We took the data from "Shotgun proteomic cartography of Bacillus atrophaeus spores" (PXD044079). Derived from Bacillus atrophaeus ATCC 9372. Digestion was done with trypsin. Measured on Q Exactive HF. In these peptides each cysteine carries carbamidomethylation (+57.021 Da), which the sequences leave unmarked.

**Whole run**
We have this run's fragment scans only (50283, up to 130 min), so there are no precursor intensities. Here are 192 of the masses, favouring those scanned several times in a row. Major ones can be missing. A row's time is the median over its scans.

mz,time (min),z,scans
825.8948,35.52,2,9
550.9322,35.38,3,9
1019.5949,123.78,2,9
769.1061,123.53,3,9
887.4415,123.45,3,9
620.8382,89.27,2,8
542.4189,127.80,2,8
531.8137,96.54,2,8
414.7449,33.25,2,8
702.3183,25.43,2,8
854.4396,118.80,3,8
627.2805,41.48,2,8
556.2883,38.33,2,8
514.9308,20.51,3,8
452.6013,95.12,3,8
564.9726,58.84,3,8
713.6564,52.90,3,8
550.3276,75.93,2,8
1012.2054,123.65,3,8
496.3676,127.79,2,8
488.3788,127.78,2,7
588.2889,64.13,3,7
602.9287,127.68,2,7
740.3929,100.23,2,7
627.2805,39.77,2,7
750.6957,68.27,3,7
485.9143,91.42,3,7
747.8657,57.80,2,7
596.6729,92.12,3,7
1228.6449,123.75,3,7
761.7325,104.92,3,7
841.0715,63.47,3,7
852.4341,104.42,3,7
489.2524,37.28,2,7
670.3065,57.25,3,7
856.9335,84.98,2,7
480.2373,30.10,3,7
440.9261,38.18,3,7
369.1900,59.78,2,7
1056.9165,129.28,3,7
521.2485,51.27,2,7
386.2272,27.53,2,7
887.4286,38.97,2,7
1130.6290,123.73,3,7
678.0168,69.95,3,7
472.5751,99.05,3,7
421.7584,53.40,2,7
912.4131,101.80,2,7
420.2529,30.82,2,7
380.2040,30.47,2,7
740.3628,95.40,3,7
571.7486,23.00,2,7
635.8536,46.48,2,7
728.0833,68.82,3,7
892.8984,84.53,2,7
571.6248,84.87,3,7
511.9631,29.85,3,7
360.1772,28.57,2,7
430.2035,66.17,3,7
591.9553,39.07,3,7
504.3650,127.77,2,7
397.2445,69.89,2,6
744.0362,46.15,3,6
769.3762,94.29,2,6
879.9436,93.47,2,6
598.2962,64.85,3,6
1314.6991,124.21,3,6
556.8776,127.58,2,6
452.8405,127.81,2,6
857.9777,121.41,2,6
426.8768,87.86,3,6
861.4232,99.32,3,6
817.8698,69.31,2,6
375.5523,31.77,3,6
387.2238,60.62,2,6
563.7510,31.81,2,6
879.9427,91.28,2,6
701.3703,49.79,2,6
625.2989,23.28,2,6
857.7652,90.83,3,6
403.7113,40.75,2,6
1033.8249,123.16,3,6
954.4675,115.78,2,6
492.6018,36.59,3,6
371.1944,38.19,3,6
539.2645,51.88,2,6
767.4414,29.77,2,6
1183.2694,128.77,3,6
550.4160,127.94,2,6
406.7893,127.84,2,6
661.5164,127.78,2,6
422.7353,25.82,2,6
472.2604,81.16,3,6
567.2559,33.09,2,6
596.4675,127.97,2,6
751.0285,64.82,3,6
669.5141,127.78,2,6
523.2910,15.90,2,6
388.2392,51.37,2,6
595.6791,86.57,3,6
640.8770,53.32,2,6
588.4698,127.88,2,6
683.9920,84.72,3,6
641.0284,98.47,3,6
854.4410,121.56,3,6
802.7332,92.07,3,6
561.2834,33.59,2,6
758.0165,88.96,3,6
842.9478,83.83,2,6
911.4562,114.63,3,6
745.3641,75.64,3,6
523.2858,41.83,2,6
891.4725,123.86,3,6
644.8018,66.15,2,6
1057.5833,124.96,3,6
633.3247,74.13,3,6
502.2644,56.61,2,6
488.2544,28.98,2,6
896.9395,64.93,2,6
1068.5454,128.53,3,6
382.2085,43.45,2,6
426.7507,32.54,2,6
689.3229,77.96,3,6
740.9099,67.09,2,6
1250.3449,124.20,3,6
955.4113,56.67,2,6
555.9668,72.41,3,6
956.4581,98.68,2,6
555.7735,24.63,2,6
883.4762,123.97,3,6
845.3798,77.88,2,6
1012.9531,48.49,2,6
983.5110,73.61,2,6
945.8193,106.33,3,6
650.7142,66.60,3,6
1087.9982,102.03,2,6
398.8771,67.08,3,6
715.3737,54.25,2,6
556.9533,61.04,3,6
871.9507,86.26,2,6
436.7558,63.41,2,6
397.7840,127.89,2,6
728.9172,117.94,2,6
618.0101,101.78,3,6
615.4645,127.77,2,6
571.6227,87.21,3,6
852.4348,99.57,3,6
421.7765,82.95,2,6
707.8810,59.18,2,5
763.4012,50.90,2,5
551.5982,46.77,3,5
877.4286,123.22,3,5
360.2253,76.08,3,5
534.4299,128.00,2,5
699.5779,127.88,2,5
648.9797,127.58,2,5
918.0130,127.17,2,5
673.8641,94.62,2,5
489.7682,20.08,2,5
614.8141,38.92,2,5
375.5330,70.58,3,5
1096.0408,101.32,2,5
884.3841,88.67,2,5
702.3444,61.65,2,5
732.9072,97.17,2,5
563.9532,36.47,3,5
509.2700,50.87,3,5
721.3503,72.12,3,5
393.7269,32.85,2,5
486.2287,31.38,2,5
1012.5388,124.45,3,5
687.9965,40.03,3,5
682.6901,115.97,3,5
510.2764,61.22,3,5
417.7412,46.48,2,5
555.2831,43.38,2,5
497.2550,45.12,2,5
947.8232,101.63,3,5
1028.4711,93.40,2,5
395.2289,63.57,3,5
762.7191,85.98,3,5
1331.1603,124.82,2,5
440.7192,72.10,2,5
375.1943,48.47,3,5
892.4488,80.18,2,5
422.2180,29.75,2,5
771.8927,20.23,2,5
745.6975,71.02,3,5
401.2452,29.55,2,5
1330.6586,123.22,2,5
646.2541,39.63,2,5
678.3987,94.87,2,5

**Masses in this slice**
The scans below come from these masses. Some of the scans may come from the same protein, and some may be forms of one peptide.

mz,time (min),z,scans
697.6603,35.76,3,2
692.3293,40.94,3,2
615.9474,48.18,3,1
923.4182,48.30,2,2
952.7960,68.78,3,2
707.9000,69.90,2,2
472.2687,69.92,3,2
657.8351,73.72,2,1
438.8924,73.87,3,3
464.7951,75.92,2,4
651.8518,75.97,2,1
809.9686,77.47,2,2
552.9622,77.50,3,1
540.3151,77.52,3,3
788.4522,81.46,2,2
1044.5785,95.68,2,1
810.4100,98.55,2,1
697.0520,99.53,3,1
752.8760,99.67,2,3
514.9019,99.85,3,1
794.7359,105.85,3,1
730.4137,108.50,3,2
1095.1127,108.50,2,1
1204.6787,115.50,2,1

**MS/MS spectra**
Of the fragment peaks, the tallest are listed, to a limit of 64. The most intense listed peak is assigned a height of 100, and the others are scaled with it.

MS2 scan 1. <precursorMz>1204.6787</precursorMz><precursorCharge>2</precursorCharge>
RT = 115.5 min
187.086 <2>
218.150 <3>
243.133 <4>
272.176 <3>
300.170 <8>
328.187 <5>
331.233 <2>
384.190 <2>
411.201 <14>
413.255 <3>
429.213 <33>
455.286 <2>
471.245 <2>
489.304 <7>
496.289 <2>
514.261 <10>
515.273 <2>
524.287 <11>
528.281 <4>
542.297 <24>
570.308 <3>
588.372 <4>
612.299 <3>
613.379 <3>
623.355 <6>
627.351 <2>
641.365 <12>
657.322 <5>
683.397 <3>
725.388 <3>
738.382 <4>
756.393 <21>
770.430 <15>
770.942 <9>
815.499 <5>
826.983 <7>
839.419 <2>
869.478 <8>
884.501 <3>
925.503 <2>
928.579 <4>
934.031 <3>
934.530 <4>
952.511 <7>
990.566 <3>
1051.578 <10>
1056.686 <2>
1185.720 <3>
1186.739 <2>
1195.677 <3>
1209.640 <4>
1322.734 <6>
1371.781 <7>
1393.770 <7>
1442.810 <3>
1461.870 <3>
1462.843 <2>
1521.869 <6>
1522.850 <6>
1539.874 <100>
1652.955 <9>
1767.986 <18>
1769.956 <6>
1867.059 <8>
Ion assignments:
mz,ion
218.150,y2
243.133,b2
272.176,internal-LW-CO
300.170,internal-LW
328.187,internal-LVD
331.233,y3
411.201,b3-H2O
413.255,internal-LWL
429.213,b3
489.304,y5
524.287,b4-H2O
542.297,b4
588.372,y6
612.299,internal-PAGEEK
623.355,b5-H2O
641.365,b5
738.382,b6-H2O
756.393,b6
815.499,y8
826.983,y16^2+
869.478,b7
884.501,y17^2+
928.579,y9
934.031,y18^2+
934.530,y18^2+ iso1
990.566,y19^2+
1056.686,y10
1185.720,y11
1195.677,parent-H2O^2+
1371.781,y13
1442.810,y14
1521.869,y15-H2O
1522.850,y15-NH3
1539.874,y15
1652.955,y16
1767.986,y17
1867.059,y18
Proposed peptide: ELWLVDIPAGEEKLNIVGTLAK
Est. probability: 99%

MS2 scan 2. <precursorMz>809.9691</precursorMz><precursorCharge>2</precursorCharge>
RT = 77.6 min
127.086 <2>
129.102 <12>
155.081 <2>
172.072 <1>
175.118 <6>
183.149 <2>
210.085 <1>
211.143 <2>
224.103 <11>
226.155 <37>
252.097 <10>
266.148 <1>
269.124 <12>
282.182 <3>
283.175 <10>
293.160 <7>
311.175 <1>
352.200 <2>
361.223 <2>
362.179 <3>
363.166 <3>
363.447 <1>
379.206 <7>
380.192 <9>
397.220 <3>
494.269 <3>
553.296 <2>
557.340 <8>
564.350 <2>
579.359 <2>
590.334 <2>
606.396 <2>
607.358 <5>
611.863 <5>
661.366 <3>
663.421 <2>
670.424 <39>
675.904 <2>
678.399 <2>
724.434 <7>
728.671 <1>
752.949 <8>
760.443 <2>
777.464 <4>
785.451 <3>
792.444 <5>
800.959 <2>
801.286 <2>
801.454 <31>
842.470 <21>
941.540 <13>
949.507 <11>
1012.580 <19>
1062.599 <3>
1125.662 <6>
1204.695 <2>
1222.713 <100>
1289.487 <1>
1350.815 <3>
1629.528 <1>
Ion assignments:
mz,ion
127.086,internal-GP-CO
155.081,internal-GP
172.072,b2
175.118,y1
183.149,internal-PI-CO
211.143,internal-PI
226.155,internal-PK
252.097,b3-NH3
269.124,b3
282.182,internal-PIA
283.175,internal-GPK
361.223,y3
379.206,b4-H2O
380.192,b4-NH3
397.220,b4
494.269,b5
553.296,internal-PIAVGD
557.340,y5
579.359,a6
590.334,b6-NH3
606.396,internal-PKPIAV
607.358,b6
611.863,y12^2+
661.366,b7-NH3
670.424,y6
675.904,y13^2+
678.399,b7
724.434,y14^2+
752.949,y15^2+
760.443,b8-NH3
777.464,b8
785.451,y7
800.959,parent-H2O^2+
801.454,parent-NH3^2+
842.470,y8
941.540,y9
949.507,b10
1012.580,y10
1062.599,b11
1125.662,y11
1204.695,y12-H2O
1222.713,y12
1350.815,y13
Proposed peptide: NGPKPIAVGDLPVSVR
Est. probability: 99%

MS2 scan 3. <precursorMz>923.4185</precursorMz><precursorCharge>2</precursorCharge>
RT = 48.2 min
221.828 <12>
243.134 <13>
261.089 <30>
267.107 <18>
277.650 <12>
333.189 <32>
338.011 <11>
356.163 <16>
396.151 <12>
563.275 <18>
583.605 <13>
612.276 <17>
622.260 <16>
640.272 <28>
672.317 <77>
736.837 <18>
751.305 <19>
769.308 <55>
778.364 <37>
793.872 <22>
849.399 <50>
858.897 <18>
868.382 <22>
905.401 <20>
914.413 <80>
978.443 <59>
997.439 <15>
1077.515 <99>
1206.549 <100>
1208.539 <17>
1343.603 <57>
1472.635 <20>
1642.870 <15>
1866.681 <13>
Ion assignments:
mz,ion
243.134,internal-LE
261.089,b2
267.107,internal-EH
333.189,y3
356.163,b3-H2O
396.151,internal-EHE
563.275,y5
612.276,a5
622.260,b5-H2O
640.272,b5
672.317,y12^2+
736.837,y13^2+
751.305,b6-H2O
769.308,b6
778.364,y7
849.399,y8
858.897,y15^2+
868.382,b7
914.413,parent-H2O^2+
978.443,y9
997.439,b8
1077.515,y10
1206.549,y11
1343.603,y12
1472.635,y13
Proposed peptide: EMLEHEVEASQTEGTR
Est. probability: 99%

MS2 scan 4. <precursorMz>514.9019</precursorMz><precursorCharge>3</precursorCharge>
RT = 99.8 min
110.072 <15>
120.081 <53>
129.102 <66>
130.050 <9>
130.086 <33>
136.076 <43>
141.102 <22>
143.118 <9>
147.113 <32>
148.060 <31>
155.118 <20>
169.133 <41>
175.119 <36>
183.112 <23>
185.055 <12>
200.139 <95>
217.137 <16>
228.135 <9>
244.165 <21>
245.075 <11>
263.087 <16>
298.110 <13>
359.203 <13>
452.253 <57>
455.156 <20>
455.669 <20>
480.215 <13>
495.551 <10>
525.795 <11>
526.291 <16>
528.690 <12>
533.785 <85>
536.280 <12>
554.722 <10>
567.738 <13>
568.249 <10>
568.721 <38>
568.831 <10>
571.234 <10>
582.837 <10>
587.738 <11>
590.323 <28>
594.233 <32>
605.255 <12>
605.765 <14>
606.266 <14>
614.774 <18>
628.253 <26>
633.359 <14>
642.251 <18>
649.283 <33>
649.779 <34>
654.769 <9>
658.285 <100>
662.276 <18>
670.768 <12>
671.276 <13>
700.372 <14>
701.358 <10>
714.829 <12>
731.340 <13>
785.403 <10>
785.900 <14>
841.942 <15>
Ion assignments:
mz,ion
120.081,imm. F
129.102,y1-H2O
130.086,y1-NH3
147.113,y1
200.139,a2
228.135,b2
605.765,y10-H2O^2+
606.266,y10-H2O^2+ iso1
614.774,y10^2+
633.359,y5
649.283,y11-H2O^2+
649.779,y11-NH3^2+
658.285,y11^2+
714.829,y12^2+
Proposed peptide: NISGANWEPEFIK with a calcium ion in place of two protons (+37.947 Da) (unlocalised)
Est. probability: 40%

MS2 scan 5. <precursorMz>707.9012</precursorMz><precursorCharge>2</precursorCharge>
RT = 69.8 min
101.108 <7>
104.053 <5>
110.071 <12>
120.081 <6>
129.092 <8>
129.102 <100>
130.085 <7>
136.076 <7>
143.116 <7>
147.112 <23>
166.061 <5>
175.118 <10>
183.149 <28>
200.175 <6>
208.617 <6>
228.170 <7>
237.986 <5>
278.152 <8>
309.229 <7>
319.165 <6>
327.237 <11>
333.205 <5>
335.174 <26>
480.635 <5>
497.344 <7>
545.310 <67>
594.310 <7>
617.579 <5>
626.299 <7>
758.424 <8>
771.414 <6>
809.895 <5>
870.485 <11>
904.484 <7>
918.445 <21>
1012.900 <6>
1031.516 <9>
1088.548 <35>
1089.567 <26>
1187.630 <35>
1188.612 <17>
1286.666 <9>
Ion assignments:
mz,ion
101.108,a1
104.053,imm. M
129.102,y1-H2O
130.085,y1-NH3
147.112,y1
200.175,a2
228.170,b2
278.152,y2
309.229,b3-H2O
327.237,b3
335.174,y3
497.344,b5
545.310,y5
594.310,y11^2+
758.424,y7
771.414,b7
870.485,b8
918.445,y8
1088.548,y10
1187.630,y11
Proposed peptide: KVVGLCNVPIGMK
Est. probability: 99%

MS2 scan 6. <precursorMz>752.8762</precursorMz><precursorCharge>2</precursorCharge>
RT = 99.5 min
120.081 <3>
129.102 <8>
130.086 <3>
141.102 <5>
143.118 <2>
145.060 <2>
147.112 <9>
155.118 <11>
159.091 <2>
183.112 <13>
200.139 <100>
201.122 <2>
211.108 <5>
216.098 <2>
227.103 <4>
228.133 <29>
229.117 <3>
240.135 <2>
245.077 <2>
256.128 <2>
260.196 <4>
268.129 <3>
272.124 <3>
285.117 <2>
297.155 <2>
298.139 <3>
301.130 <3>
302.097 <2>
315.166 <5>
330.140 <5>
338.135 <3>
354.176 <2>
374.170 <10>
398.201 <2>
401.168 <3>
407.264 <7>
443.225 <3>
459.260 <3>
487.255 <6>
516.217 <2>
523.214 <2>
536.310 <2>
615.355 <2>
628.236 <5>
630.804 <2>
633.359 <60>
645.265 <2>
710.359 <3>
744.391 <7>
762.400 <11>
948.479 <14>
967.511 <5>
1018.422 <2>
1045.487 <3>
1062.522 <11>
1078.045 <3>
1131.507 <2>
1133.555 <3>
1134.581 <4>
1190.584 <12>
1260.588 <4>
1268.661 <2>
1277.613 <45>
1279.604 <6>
Ion assignments:
mz,ion
120.081,imm. F
129.102,y1-H2O
130.086,y1-NH3
145.060,internal-SG
147.112,y1
159.091,imm. W
183.112,internal-IS-H2O
200.139,a2
201.122,internal-IS
211.108,b2-NH3
216.098,internal-SGA
227.103,internal-EP
228.133,b2
260.196,y2
297.155,b3-H2O
298.139,b3-NH3
301.130,internal-NW
315.166,b3
330.140,internal-SGAN
354.176,b4-H2O
374.170,internal-PEF
407.264,y3
443.225,b5
487.255,internal-PEFI
536.310,y4
615.355,y5-H2O
633.359,y5
744.391,y6-H2O
762.400,y6
948.479,y7
1045.487,y8-NH3
1062.522,y8
1133.555,y9
1190.584,y10
1260.588,y11-NH3
1277.613,y11
Proposed peptide: NISGANWEPEFIK
Est. probability: 99%

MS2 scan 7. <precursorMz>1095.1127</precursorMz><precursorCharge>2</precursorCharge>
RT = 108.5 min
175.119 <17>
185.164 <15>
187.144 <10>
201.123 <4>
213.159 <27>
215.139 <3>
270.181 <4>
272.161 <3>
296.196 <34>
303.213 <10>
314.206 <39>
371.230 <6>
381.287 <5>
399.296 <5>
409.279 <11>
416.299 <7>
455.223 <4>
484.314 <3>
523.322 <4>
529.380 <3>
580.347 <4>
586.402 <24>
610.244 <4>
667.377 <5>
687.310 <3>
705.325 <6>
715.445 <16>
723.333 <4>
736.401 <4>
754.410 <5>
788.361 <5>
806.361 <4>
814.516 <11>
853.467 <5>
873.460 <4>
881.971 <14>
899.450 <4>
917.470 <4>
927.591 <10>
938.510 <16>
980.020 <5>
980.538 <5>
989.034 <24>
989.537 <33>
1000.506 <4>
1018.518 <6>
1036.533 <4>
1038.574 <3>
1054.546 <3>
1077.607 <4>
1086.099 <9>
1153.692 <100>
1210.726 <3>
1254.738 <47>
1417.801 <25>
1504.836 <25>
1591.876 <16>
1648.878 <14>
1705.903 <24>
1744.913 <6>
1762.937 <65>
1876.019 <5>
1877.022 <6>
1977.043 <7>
Ion assignments:
mz,ion
175.119,y1
185.164,a2
187.144,internal-TI-CO
201.123,internal-VT
213.159,b2
215.139,internal-TI
272.161,internal-TIG
296.196,b3-H2O
303.213,y2
314.206,b3
371.230,internal-VTIG
409.279,b4-H2O
416.299,y3
484.314,b5
523.322,b6-H2O
529.380,y4
580.347,b7-H2O
586.402,y5
667.377,b8-H2O
715.445,y6
754.410,b9-H2O
814.516,y7
853.467,y16^2+
873.460,y17-NH3^2+
881.971,y17^2+
917.470,b10-H2O
927.591,y8
938.510,y18^2+
980.020,y19-H2O^2+
989.034,y19^2+
989.537,y19^2+ iso1
1018.518,b11-H2O
1036.533,b11
1038.574,y20^2+
1086.099,parent-H2O^2+
1153.692,y10
1254.738,y11
1417.801,y12
1504.836,y13
1591.876,y14
1648.878,y15
1705.903,y16
1744.913,y17-H2O
1762.937,y17
1876.019,y18
1877.022,y18 iso1
1977.043,y19
Proposed peptide: IVTIGGGSSYTPELVEGLIKR
Est. probability: 99%

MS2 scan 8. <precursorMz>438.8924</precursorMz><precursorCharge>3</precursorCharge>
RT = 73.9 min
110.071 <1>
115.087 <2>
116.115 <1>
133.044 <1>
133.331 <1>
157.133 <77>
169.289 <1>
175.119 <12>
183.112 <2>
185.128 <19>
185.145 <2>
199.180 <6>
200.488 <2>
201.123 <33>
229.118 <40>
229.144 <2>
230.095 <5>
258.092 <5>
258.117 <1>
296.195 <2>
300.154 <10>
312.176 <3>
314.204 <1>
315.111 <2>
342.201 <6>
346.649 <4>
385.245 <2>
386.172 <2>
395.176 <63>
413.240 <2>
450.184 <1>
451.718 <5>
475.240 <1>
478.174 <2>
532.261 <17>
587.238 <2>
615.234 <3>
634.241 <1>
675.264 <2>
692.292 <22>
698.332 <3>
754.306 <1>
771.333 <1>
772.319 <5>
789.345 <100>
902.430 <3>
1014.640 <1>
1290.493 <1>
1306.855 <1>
Ion assignments:
mz,ion
110.071,imm. H
133.044,imm. C(cam)
157.133,a2
175.119,y1
185.128,b2
201.123,internal-LD-CO
229.118,internal-LD
230.095,internal-PC-CO
258.092,internal-PC
300.154,b3
312.176,y2
315.111,internal-PCG
342.201,internal-LDL
346.649,y5^2+
385.245,a4
395.176,y6^2+
413.240,b4
451.718,y7^2+
475.240,y3
478.174,internal-PCGY
532.261,y4
615.234,internal-PCGYH
675.264,y5-NH3
692.292,y5
772.319,y6-NH3
789.345,y6
902.430,y7
Proposed peptide: ALDLIPCGYHR
Est. probability: 99%

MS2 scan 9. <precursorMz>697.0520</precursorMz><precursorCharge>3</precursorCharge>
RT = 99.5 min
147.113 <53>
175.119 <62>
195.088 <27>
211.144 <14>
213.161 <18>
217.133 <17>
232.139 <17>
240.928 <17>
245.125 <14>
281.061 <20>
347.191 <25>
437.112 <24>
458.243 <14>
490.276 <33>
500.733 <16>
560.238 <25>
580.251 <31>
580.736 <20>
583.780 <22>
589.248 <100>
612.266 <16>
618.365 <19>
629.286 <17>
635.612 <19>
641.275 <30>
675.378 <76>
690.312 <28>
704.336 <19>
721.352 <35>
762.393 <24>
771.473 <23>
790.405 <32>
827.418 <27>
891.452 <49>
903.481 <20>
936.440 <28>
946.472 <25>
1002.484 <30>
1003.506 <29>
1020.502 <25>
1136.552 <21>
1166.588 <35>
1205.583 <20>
Ion assignments:
mz,ion
147.113,y1
211.144,b2
618.365,y6
675.378,y7
771.473,b7
790.405,y8
891.452,y9
1002.484,y10-H2O
1020.502,y10
1205.583,y12
Proposed peptide: IPLKYGVIGQETN(+0.98)GPGGLFK
Est. probability: 90%

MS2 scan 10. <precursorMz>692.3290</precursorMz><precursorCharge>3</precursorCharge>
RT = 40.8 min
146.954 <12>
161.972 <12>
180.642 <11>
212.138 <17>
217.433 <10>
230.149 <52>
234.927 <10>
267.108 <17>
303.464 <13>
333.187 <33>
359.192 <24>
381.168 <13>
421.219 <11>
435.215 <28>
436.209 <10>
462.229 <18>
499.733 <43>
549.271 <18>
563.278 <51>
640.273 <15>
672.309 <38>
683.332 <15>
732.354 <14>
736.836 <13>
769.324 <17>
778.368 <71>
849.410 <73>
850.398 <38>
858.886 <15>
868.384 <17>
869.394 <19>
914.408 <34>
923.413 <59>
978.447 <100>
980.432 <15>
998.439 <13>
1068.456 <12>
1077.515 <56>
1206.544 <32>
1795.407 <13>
Relative to scan 3, the neutral mass is about 229.14 Da heavier. The peaks in common include scan 3's y7, y8, y9, y10, y11, y12^2+, y13^2+ and y15^2+.
Ion assignments:
mz,ion
212.138,b2-H2O
230.149,b2
267.108,internal-EH
333.187,y3
359.192,b3
381.168,y7-NH3^2+
435.215,b7^2+
462.229,y4
499.733,b8^2+
549.271,b9^2+
563.278,y5
672.309,y12^2+
732.354,b6
736.836,y13^2+
778.368,y7
849.410,y8
850.398,y15-NH3^2+
858.886,y15^2+
914.408,y16-H2O^2+
923.413,y16^2+
978.447,y9
980.432,b8-H2O
1077.515,y10
1206.544,y11
Proposed peptide: TKEMLEHEVEASQTEGTR
Est. probability: 99%

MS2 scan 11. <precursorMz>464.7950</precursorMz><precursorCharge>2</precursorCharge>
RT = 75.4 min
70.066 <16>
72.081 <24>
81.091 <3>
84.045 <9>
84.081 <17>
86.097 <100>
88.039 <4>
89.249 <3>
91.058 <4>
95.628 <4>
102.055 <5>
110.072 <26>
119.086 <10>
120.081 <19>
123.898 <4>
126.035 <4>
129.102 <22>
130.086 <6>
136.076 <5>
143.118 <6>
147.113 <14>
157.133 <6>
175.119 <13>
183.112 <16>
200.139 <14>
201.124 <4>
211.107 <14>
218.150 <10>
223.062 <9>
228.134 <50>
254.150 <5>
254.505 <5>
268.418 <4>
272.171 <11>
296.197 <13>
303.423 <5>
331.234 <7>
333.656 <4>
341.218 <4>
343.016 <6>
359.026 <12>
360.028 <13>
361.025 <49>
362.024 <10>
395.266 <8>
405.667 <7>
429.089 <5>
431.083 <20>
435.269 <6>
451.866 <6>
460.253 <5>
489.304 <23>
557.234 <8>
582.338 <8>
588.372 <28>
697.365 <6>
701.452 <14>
Compared with scan 1, this peptide measures about 1479.77 Da lighter. Shared peaks include that scan's y2, y3, y5 and y6.
Ion assignments:
mz,ion
72.081,imm. V
84.081,imm. K-NH3
86.097,imm. L/I
129.102,y1-H2O
130.086,y1-NH3
147.113,y1
200.139,a2
201.124,y2-NH3
211.107,b2-NH3
218.150,y2
228.134,b2
331.234,y3
341.218,b3
489.304,y5
588.372,y6
701.452,y7
Proposed peptide: LNIVGTLAK
Est. probability: 99%

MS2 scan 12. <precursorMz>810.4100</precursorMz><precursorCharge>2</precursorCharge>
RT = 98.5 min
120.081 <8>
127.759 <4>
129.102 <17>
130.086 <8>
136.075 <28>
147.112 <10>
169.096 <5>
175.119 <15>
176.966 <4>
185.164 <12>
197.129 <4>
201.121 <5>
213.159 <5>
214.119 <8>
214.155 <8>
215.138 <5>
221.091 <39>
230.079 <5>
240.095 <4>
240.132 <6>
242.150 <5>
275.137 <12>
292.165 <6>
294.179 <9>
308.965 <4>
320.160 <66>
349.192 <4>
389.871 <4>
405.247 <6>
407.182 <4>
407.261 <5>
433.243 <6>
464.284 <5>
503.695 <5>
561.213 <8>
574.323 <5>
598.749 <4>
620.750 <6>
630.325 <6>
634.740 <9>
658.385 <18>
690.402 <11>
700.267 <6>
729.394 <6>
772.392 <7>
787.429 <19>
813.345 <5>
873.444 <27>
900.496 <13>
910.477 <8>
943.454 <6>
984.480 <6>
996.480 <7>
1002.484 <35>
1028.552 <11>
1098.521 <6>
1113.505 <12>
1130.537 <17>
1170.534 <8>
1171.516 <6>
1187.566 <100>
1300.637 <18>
Ion assignments:
mz,ion
120.081,imm. F
129.102,y1-H2O
130.086,y1-NH3
136.075,imm. Y
147.112,y1
185.164,internal-VI-CO
213.159,internal-VI
221.091,b2
292.165,a3
294.179,y2
320.160,b3
405.247,a4
407.261,y3
433.243,b4
464.284,y4
772.392,y8
873.444,y9
984.480,y10-H2O
1002.484,y10
1113.505,y11-NH3
1130.537,y11
1170.534,y12-NH3
1187.566,y12
1300.637,y13
Proposed peptide: YGVIGQETN(-17.03)GPGGLFK
Est. probability: 70%

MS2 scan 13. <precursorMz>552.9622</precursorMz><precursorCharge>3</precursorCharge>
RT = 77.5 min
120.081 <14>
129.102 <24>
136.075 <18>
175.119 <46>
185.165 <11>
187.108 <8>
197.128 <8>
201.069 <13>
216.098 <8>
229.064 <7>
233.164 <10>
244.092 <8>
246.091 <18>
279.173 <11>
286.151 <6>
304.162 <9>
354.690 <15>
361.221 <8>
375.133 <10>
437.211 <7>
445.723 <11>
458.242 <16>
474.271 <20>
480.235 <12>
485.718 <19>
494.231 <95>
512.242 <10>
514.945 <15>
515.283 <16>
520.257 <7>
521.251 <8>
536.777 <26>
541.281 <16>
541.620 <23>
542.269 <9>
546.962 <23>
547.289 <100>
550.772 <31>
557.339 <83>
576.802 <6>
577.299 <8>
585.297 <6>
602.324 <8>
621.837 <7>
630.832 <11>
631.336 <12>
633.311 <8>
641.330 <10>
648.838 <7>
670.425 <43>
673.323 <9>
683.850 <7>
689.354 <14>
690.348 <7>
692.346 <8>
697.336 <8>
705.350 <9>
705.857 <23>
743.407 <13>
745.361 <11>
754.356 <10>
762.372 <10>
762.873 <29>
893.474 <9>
Ion assignments:
mz,ion
175.119,y1
187.108,internal-VS
197.128,internal-PV
279.173,y5^2+
361.221,y3
485.718,b10-NH3^2+
494.231,b10^2+
514.945,y15^3+
515.283,y15^3+ iso1
546.962,parent-H2O^3+
547.289,parent-NH3^3+
550.772,b11^2+
557.339,y5
630.832,y12^2+
631.336,y12^2+ iso1
648.838,b13^2+
670.425,y6
692.346,b14^2+
743.407,y14^2+
Proposed peptide: NGPKPIAVGDLPVSVR with a calcium ion in place of two protons (+37.947 Da); the site is not settled
Est. probability: 40%

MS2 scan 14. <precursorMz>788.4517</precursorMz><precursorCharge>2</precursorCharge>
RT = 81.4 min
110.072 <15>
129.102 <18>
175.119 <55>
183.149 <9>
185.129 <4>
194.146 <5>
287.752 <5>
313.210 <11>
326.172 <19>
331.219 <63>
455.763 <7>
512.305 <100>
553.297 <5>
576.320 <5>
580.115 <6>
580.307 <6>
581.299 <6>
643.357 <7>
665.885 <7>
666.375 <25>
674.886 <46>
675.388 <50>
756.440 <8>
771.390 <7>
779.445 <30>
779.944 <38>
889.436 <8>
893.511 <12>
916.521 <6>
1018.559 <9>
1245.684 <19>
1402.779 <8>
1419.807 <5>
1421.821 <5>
Ion assignments:
mz,ion
110.072,imm. H
175.119,y1
313.210,y2-H2O
326.172,internal-PID
331.219,y2
455.763,y7^2+
512.305,y8^2+
553.297,b6
643.357,y5-NH3
665.885,y11-H2O^2+
666.375,b7
674.886,y11^2+
675.388,y11^2+ iso1
756.440,y6-NH3
779.445,parent-H2O^2+
779.944,parent-NH3^2+
916.521,b9
1245.684,b12
Proposed peptide: AGVPIDIHLTLDRR
Est. probability: 90%

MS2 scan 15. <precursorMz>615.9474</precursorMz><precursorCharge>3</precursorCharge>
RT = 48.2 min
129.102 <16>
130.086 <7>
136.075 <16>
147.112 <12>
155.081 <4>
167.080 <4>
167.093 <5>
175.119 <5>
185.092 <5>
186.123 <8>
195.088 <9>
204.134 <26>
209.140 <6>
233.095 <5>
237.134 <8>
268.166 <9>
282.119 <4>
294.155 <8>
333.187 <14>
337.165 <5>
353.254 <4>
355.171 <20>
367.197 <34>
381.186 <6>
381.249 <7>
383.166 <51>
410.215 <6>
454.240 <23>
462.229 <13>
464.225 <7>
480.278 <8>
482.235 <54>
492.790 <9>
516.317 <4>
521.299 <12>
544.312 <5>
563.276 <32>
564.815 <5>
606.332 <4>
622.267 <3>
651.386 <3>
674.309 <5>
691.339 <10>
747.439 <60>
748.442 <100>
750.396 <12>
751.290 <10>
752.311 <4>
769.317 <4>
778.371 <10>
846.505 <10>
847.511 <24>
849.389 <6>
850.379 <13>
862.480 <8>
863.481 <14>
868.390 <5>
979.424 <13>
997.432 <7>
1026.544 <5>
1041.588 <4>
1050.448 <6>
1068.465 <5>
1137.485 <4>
The same neutral mass as scan 3, in a different charge state and at about the same time. Shared peaks include that scan's b6, b7, b8, y3, y5 and y7.
Ion assignments:
mz,ion
175.119,y1
233.095,a2
333.187,y3
337.165,y6-H2O^2+
462.229,y4
563.276,y5
622.267,b5-H2O
674.309,y6-NH3
691.339,y6
769.317,b6
778.371,y7
850.379,b7-H2O
868.390,b7
979.424,b8-H2O
997.432,b8
1050.448,b9-H2O
1068.465,b9
1137.485,b10-H2O
Proposed peptide: EMLEHEVEASQTEGTR
Est. probability: 99%
Likely co-fragmented peptide: TSGHVPGIIYGK [z=2] - y1 147.112, y2 204.134, y3 367.197, b4 383.166, y4 480.278, b5 482.235, y7 747.439, y8 846.505, b9 862.480

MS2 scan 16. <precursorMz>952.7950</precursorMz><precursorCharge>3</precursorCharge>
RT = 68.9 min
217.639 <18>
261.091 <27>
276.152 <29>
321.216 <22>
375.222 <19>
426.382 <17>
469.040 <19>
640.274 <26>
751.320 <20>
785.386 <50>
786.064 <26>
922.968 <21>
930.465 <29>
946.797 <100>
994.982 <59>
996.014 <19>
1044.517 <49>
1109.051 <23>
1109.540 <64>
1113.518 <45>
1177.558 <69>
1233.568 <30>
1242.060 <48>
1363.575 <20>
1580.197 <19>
Ion assignments:
mz,ion
261.091,b2
276.152,y2
375.222,y3
640.274,b5
751.320,b6-H2O
930.465,y17^2+
946.797,parent-H2O^3+
994.982,y18^2+
1044.517,y19^2+
1109.051,y20^2+
1113.518,b20^2+
1177.558,b21^2+
1233.568,y22-NH3^2+
Proposed peptide: EMLEHEVEASQTEGTRAEVVQQVEK
Est. probability: 90%

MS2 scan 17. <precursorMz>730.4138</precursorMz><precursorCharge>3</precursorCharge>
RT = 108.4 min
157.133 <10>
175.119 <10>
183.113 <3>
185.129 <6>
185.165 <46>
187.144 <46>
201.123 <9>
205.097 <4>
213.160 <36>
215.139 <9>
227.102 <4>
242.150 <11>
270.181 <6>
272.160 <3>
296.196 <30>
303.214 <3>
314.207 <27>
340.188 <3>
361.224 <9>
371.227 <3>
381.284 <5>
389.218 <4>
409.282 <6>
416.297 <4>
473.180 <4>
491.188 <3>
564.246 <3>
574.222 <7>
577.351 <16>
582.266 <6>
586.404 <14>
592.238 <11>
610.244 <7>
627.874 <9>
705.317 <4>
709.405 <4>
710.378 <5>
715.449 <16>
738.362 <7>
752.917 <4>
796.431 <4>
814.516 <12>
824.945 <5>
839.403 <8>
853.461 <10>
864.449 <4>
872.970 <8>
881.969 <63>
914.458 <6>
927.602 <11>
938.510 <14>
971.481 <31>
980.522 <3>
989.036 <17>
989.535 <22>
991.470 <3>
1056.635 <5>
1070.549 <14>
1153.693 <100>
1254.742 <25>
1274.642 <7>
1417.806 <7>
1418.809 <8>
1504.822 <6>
The same neutral mass as scan 7, in a different charge state and at about the same time. Recurring here: that scan's y10, y11, y12, y13, y16^2+, y17^2+, y18^2+ and y19^2+.
Ion assignments:
mz,ion
175.119,y1
183.113,internal-VT-H2O
185.165,a2
187.144,internal-TI-CO
201.123,internal-VT
213.160,b2
215.139,internal-TI
227.102,internal-PE
272.160,internal-TIG
296.196,b3-H2O
303.214,y2
314.207,b3
340.188,internal-PEL
371.227,internal-VTIG
409.282,b4-H2O
416.297,y3
577.351,y10^2+
586.404,y5
627.874,y11^2+
709.405,y12^2+
715.449,y6
752.917,y13^2+
796.431,y14^2+
814.516,y7
824.945,y15^2+
853.461,y16^2+
872.970,y17-H2O^2+
881.969,y17^2+
927.602,y8
938.510,y18^2+
980.522,y19-NH3^2+
989.036,y19^2+
989.535,y19^2+ iso1
1056.635,y9
1153.693,y10
1254.742,y11
1417.806,y12
1418.809,y12 iso1
1504.822,y13
Proposed peptide: IVTIGGGSSYTPELVEGLIKR
Est. probability: 99%

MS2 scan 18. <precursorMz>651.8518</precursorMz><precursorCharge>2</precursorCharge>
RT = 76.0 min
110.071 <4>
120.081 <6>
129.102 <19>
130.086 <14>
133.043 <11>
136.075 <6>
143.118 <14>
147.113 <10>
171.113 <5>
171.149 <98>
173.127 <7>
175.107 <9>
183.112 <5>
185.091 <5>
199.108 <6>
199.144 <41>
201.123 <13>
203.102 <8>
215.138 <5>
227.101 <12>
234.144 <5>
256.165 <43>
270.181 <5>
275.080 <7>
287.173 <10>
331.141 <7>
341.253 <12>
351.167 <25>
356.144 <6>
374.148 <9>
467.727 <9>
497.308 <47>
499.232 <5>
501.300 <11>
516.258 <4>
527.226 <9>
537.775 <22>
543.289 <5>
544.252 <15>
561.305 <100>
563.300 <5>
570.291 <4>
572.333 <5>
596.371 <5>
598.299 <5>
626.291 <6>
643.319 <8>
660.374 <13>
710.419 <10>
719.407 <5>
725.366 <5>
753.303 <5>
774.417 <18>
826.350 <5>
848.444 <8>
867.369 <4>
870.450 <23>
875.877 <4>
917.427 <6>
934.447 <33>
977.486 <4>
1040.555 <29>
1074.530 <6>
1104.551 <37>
Ion assignments:
mz,ion
129.102,y1-H2O
130.086,y1-NH3
133.043,imm. C(cam)
143.118,internal-GL-CO
147.113,y1
171.113,internal-GL
171.149,a2
199.144,b2
256.165,b3
270.181,internal-VGL
275.080,internal-CN
287.173,y3-CH4SO
331.141,internal-GLC
351.167,y3
374.148,internal-CNV
467.727,y8^2+
497.308,y5-CH4SO
561.305,y5
596.371,y6-CH4SO
626.291,b6-NH3
643.319,b6
660.374,y6
710.419,y7-CH4SO
725.366,b7-NH3
774.417,y7
870.450,y8-CH4SO
917.427,y8-NH3
934.447,y8
1040.555,y10-CH4SO
1104.551,y10
Proposed peptide: VVGLCNVPIGM(+15.99)K
Est. probability: 99%

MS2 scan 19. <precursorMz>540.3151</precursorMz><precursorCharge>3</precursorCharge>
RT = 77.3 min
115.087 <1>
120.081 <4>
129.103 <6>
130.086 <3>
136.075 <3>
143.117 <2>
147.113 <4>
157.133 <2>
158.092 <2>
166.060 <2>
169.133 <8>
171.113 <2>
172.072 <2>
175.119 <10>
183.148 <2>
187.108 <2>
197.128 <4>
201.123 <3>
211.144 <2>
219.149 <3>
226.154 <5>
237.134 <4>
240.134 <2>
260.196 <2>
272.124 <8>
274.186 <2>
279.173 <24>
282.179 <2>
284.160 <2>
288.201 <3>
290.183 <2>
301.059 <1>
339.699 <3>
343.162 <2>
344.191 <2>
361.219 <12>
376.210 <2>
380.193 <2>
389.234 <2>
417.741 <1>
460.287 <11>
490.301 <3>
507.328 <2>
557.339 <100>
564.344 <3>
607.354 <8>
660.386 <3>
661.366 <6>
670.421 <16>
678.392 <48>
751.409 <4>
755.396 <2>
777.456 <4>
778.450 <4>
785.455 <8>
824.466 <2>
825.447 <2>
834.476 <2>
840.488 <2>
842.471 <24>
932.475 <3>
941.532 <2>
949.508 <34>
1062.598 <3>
The same neutral mass as scan 2, at another charge and at about the same time. Shared peaks include that scan's b11, y1, y3, y5, y6, y7, y8 and y9.
Ion assignments:
mz,ion
143.117,internal-AV-CO
158.092,y1-NH3
169.133,internal-PV-CO
171.113,internal-AV
172.072,b2
175.119,y1
183.148,internal-PI-CO
187.108,internal-VS
197.128,internal-PV
211.144,internal-PI
226.154,internal-PK
272.124,internal-VGD
274.186,y2
279.173,y5^2+
282.179,internal-PIA
284.160,internal-PVS
339.699,b7^2+
343.162,internal-AVGD
344.191,y3-NH3
361.219,y3
380.193,b4-NH3
389.234,b8^2+
417.741,b9^2+
460.287,y4
507.328,internal-PKPIA
557.339,y5
607.354,b6
660.386,b7-H2O
661.366,b7-NH3
670.421,y6
678.392,b7
777.456,b8
785.455,y7
824.466,y8-H2O
825.447,y8-NH3
834.476,b9
842.471,y8
932.475,b10-NH3
941.532,y9
949.508,b10
1062.598,b11
Proposed peptide: NGPKPIAVGDLPVSVR
Est. probability: 99%

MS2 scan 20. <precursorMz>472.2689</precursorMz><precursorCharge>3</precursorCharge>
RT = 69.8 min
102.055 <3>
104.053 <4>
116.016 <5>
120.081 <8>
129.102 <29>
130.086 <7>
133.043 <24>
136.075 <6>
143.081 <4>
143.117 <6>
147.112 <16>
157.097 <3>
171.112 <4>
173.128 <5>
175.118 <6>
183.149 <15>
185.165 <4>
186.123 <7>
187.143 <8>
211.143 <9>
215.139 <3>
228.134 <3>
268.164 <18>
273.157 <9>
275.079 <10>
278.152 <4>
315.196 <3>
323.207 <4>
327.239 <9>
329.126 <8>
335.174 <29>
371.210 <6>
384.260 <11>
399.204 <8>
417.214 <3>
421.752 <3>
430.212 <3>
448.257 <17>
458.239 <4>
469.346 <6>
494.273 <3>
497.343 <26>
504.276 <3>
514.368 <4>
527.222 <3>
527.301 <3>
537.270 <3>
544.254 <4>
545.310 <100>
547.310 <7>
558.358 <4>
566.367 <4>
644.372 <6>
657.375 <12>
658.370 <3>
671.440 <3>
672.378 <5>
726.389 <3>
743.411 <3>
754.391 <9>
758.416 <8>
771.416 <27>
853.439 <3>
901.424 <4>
Same neutral mass as scan 5, at another charge and at about the same time. Shared peaks include that scan's b3, b5, b7, y1, y2, y3, y5 and y7.
Ion assignments:
mz,ion
104.053,imm. M
129.102,y1-H2O
130.086,y1-NH3
133.043,imm. C(cam)
143.117,internal-GL-CO
147.112,y1
157.097,internal-VG
171.112,internal-GL
211.143,b2-NH3
268.164,internal-PIG
273.157,y5^2+
275.079,internal-CN
278.152,y2
327.239,b3
335.174,y3
384.260,b4
399.204,internal-PIGM
430.212,internal-VGLC
448.257,y4
469.346,a5
497.343,b5
545.310,y5
644.372,y6
657.375,b6
754.391,b7-NH3
758.416,y7
771.416,b7
901.424,y8-NH3
Proposed peptide: KVVGLCNVPIGMK
Est. probability: 99%

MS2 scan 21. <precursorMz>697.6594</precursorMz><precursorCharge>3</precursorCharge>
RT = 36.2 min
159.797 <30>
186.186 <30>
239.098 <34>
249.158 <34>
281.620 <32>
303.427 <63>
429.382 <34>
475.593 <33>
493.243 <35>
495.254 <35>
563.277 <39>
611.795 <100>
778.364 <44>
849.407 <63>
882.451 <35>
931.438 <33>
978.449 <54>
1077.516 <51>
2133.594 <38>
Compared with scan 10, the neutral mass is about 15.99 Da heavier. Recurring here: that scan's y5, y7, y8, y9 and y10.
Ion assignments:
mz,ion
563.277,y5
778.364,y7
849.407,y8
978.449,y9
1077.516,y10
Proposed peptide: TKEM(+15.99)LEHEVEASQTEGTR
Est. probability: 90%

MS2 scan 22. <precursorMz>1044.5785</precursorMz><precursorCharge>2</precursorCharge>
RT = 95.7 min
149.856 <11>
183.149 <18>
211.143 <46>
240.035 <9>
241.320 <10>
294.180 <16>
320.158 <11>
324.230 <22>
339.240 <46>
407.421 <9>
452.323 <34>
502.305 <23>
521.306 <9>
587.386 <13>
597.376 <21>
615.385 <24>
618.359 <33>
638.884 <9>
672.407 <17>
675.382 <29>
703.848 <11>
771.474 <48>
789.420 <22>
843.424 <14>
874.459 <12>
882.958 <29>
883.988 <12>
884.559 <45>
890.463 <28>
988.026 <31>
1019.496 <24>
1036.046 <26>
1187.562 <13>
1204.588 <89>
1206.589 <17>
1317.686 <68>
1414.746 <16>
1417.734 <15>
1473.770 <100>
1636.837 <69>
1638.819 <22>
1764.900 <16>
Relative to scan 9, this peptide measures about 0.99 Da lighter. Shared peaks include scan 9's b2, b7, y6 and y7. Moved by the same mass: that scan's y8 to 789.420, y9 to 890.463, y10 to 1019.496, y12 to 1204.588.
Ion assignments:
mz,ion
183.149,a2
211.143,b2
294.180,y2
320.158,internal-YGV
324.230,b3
339.240,internal-PLK
452.323,b4
521.306,y5
587.386,a5
597.376,b5-H2O
615.385,b5
618.359,y6
672.407,b6
675.382,y7
771.474,b7
789.420,y8
874.459,y17-NH3^2+
882.958,y17^2+
884.559,b8
890.463,y9
988.026,y19^2+
1019.496,y10
1036.046,parent-NH3^2+
1187.562,y12-NH3
1204.588,y12
1317.686,y13
1473.770,y15
1636.837,y16
1764.900,y17
Proposed peptide: IPLKYGVIGQETNGPGGLFK
Est. probability: 99%

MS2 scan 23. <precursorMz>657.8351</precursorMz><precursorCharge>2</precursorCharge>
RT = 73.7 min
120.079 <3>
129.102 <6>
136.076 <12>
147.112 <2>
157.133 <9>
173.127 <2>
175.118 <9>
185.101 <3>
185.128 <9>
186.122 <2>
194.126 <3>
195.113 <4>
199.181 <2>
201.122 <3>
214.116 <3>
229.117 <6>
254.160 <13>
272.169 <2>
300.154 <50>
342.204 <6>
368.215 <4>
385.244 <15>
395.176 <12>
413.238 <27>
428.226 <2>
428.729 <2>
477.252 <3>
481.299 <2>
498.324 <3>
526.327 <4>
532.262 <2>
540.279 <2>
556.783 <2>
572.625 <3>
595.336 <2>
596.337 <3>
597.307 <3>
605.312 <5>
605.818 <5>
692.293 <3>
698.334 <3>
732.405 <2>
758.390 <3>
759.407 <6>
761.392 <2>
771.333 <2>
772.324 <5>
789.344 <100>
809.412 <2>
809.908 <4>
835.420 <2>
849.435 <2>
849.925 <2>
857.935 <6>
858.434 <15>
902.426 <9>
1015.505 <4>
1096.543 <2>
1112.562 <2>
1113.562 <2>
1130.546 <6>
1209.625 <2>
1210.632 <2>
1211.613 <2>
Same neutral mass as scan 8, in a different charge state and at about the same time. Shared peaks include scan 8's b3, b4, y1, y4, y5, y6, y6^2+ and y7.
Ion assignments:
mz,ion
136.076,imm. Y
157.133,a2
175.118,y1
185.128,b2
201.122,internal-LD-CO
229.117,internal-LD
300.154,b3
342.204,internal-LDL
385.244,a4
395.176,y6^2+
413.238,b4
498.324,a5
526.327,b5
532.262,y4
692.293,y5
772.324,y6-NH3
789.344,y6
902.426,y7
1015.505,y8
1130.546,y9
Proposed peptide: ALDLIPCGYHR
Est. probability: 99%

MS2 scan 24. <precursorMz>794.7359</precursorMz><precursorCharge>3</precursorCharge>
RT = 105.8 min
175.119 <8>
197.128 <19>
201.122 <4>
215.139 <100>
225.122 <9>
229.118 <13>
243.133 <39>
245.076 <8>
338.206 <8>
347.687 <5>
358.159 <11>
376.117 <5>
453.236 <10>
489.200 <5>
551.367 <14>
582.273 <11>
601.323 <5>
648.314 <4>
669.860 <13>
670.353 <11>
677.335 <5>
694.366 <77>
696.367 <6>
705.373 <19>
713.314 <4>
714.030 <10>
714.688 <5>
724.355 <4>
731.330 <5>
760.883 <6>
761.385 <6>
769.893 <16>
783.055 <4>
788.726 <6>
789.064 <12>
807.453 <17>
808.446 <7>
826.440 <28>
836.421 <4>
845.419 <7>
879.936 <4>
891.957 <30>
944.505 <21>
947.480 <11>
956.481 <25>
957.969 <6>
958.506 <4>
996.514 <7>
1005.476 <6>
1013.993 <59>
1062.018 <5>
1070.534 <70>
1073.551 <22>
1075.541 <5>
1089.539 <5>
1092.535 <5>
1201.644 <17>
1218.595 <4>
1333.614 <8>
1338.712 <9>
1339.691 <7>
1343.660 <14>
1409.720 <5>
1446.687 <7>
Ion assignments:
mz,ion
175.119,y1
201.122,internal-LD-CO
215.139,a2
225.122,b2-H2O
229.118,internal-LD
243.133,b2
245.076,internal-DE
338.206,b3-H2O
347.687,y5^2+
358.159,internal-LDE
376.117,internal-DEM
453.236,b4-H2O
489.200,internal-LDEM
582.273,b5-H2O
601.323,y9^2+
669.860,y10^2+
677.335,y5-NH3
694.366,y5
696.367,y11-H2O^2+
705.373,y11^2+
713.314,b6-H2O
714.030,y17^3+
731.330,b6
760.883,y12-H2O^2+
761.385,y12-NH3^2+
769.893,y12^2+
788.726,parent-H2O^3+
789.064,parent-NH3^3+
807.453,y6
826.440,y13^2+
891.957,y14^2+
944.505,y7
947.480,y15-H2O^2+
956.481,y15^2+
1005.476,y16-NH3^2+
1013.993,y16^2+
1062.018,y17-NH3^2+
1070.534,y17^2+
1073.551,y8
1201.644,y9
1338.712,y10
Proposed peptide: EILDEMLEAHKEHLPQFFR
Est. probability: 99%

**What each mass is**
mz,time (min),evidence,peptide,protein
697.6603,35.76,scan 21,TKEM(+15.99)LEHEVEASQTEGTR,6-phospho-beta-glucosidase (A0ABM5M2X5)
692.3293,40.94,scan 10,TKEMLEHEVEASQTEGTR,6-phospho-beta-glucosidase (A0ABM5M2X5)
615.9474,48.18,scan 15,EMLEHEVEASQTEGTR,6-phospho-beta-glucosidase (A0ABM5M2X5)
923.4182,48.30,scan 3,EMLEHEVEASQTEGTR,6-phospho-beta-glucosidase (A0ABM5M2X5)
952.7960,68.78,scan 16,EMLEHEVEASQTEGTRAEVVQQVEK,6-phospho-beta-glucosidase (A0ABM5M2X5)
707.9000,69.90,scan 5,KVVGLCNVPIGMK,6-phospho-beta-glucosidase (A0ABM5M2X5)
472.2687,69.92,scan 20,KVVGLCNVPIGMK,6-phospho-beta-glucosidase (A0ABM5M2X5)
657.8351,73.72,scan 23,ALDLIPCGYHR,6-phospho-beta-glucosidase (A0ABM5M2X5)
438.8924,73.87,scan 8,ALDLIPCGYHR,6-phospho-beta-glucosidase (A0ABM5M2X5)
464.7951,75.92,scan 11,LNIVGTLAK,6-phospho-beta-glucosidase (A0ABM5M2X5)
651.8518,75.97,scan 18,VVGLCNVPIGM(+15.99)K,6-phospho-beta-glucosidase (A0ABM5M2X5)
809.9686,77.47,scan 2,NGPKPIAVGDLPVSVR,6-phospho-beta-glucosidase (A0ABM5M2X5)
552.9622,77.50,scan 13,NGPKPIAVGDLPVSVR + a calcium ion in place of two protons (+37.947 Da) (site open) (only a guess),"6-phospho-beta-glucosidase (A0ABM5M2X5), if the peptide is right"
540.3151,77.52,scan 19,NGPKPIAVGDLPVSVR,6-phospho-beta-glucosidase (A0ABM5M2X5)
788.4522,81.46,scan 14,AGVPIDIHLTLDRR,6-phospho-beta-glucosidase (A0ABM5M2X5)
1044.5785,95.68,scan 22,IPLKYGVIGQETNGPGGLFK,6-phospho-beta-glucosidase (A0ABM5M2X5)
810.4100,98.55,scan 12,YGVIGQETN(-17.03)GPGGLFK (uncertain),"6-phospho-beta-glucosidase (A0ABM5M2X5), if the peptide is right"
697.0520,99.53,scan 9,IPLKYGVIGQETN(+0.98)GPGGLFK,6-phospho-beta-glucosidase (A0ABM5M2X5)
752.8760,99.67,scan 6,NISGANWEPEFIK,6-phospho-beta-glucosidase (A0ABM5M2X5)
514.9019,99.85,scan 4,NISGANWEPEFIK with a calcium ion in place of two protons (+37.947 Da) (unlocalised) (only a guess),"6-phospho-beta-glucosidase (A0ABM5M2X5), if the peptide is right"
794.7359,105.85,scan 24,EILDEMLEAHKEHLPQFFR,6-phospho-beta-glucosidase (A0ABM5M2X5)
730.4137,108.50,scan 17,IVTIGGGSSYTPELVEGLIKR,6-phospho-beta-glucosidase (A0ABM5M2X5)
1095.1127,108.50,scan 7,IVTIGGGSSYTPELVEGLIKR,6-phospho-beta-glucosidase (A0ABM5M2X5)
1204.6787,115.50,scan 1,ELWLVDIPAGEEKLNIVGTLAK,6-phospho-beta-glucosidase (A0ABM5M2X5)

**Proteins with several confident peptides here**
- Scans 1, 2, 3, 5, 6, 7, 8, 9, 10, 11, 14, 15, 16, 17, 18, 19, 20, 21, 22, 23 and 24: 14 peptides of 6-phospho-beta-glucosidase (BATR1942_17235, A0ABM5M2X5). These scans cover residues 7-27, 35-56, 62-75, 102-121, 167-179, 235-258, 263-289, 362-377 and 420-438 of its 442 residues. Scans 4, 12 and 13 may belong here too.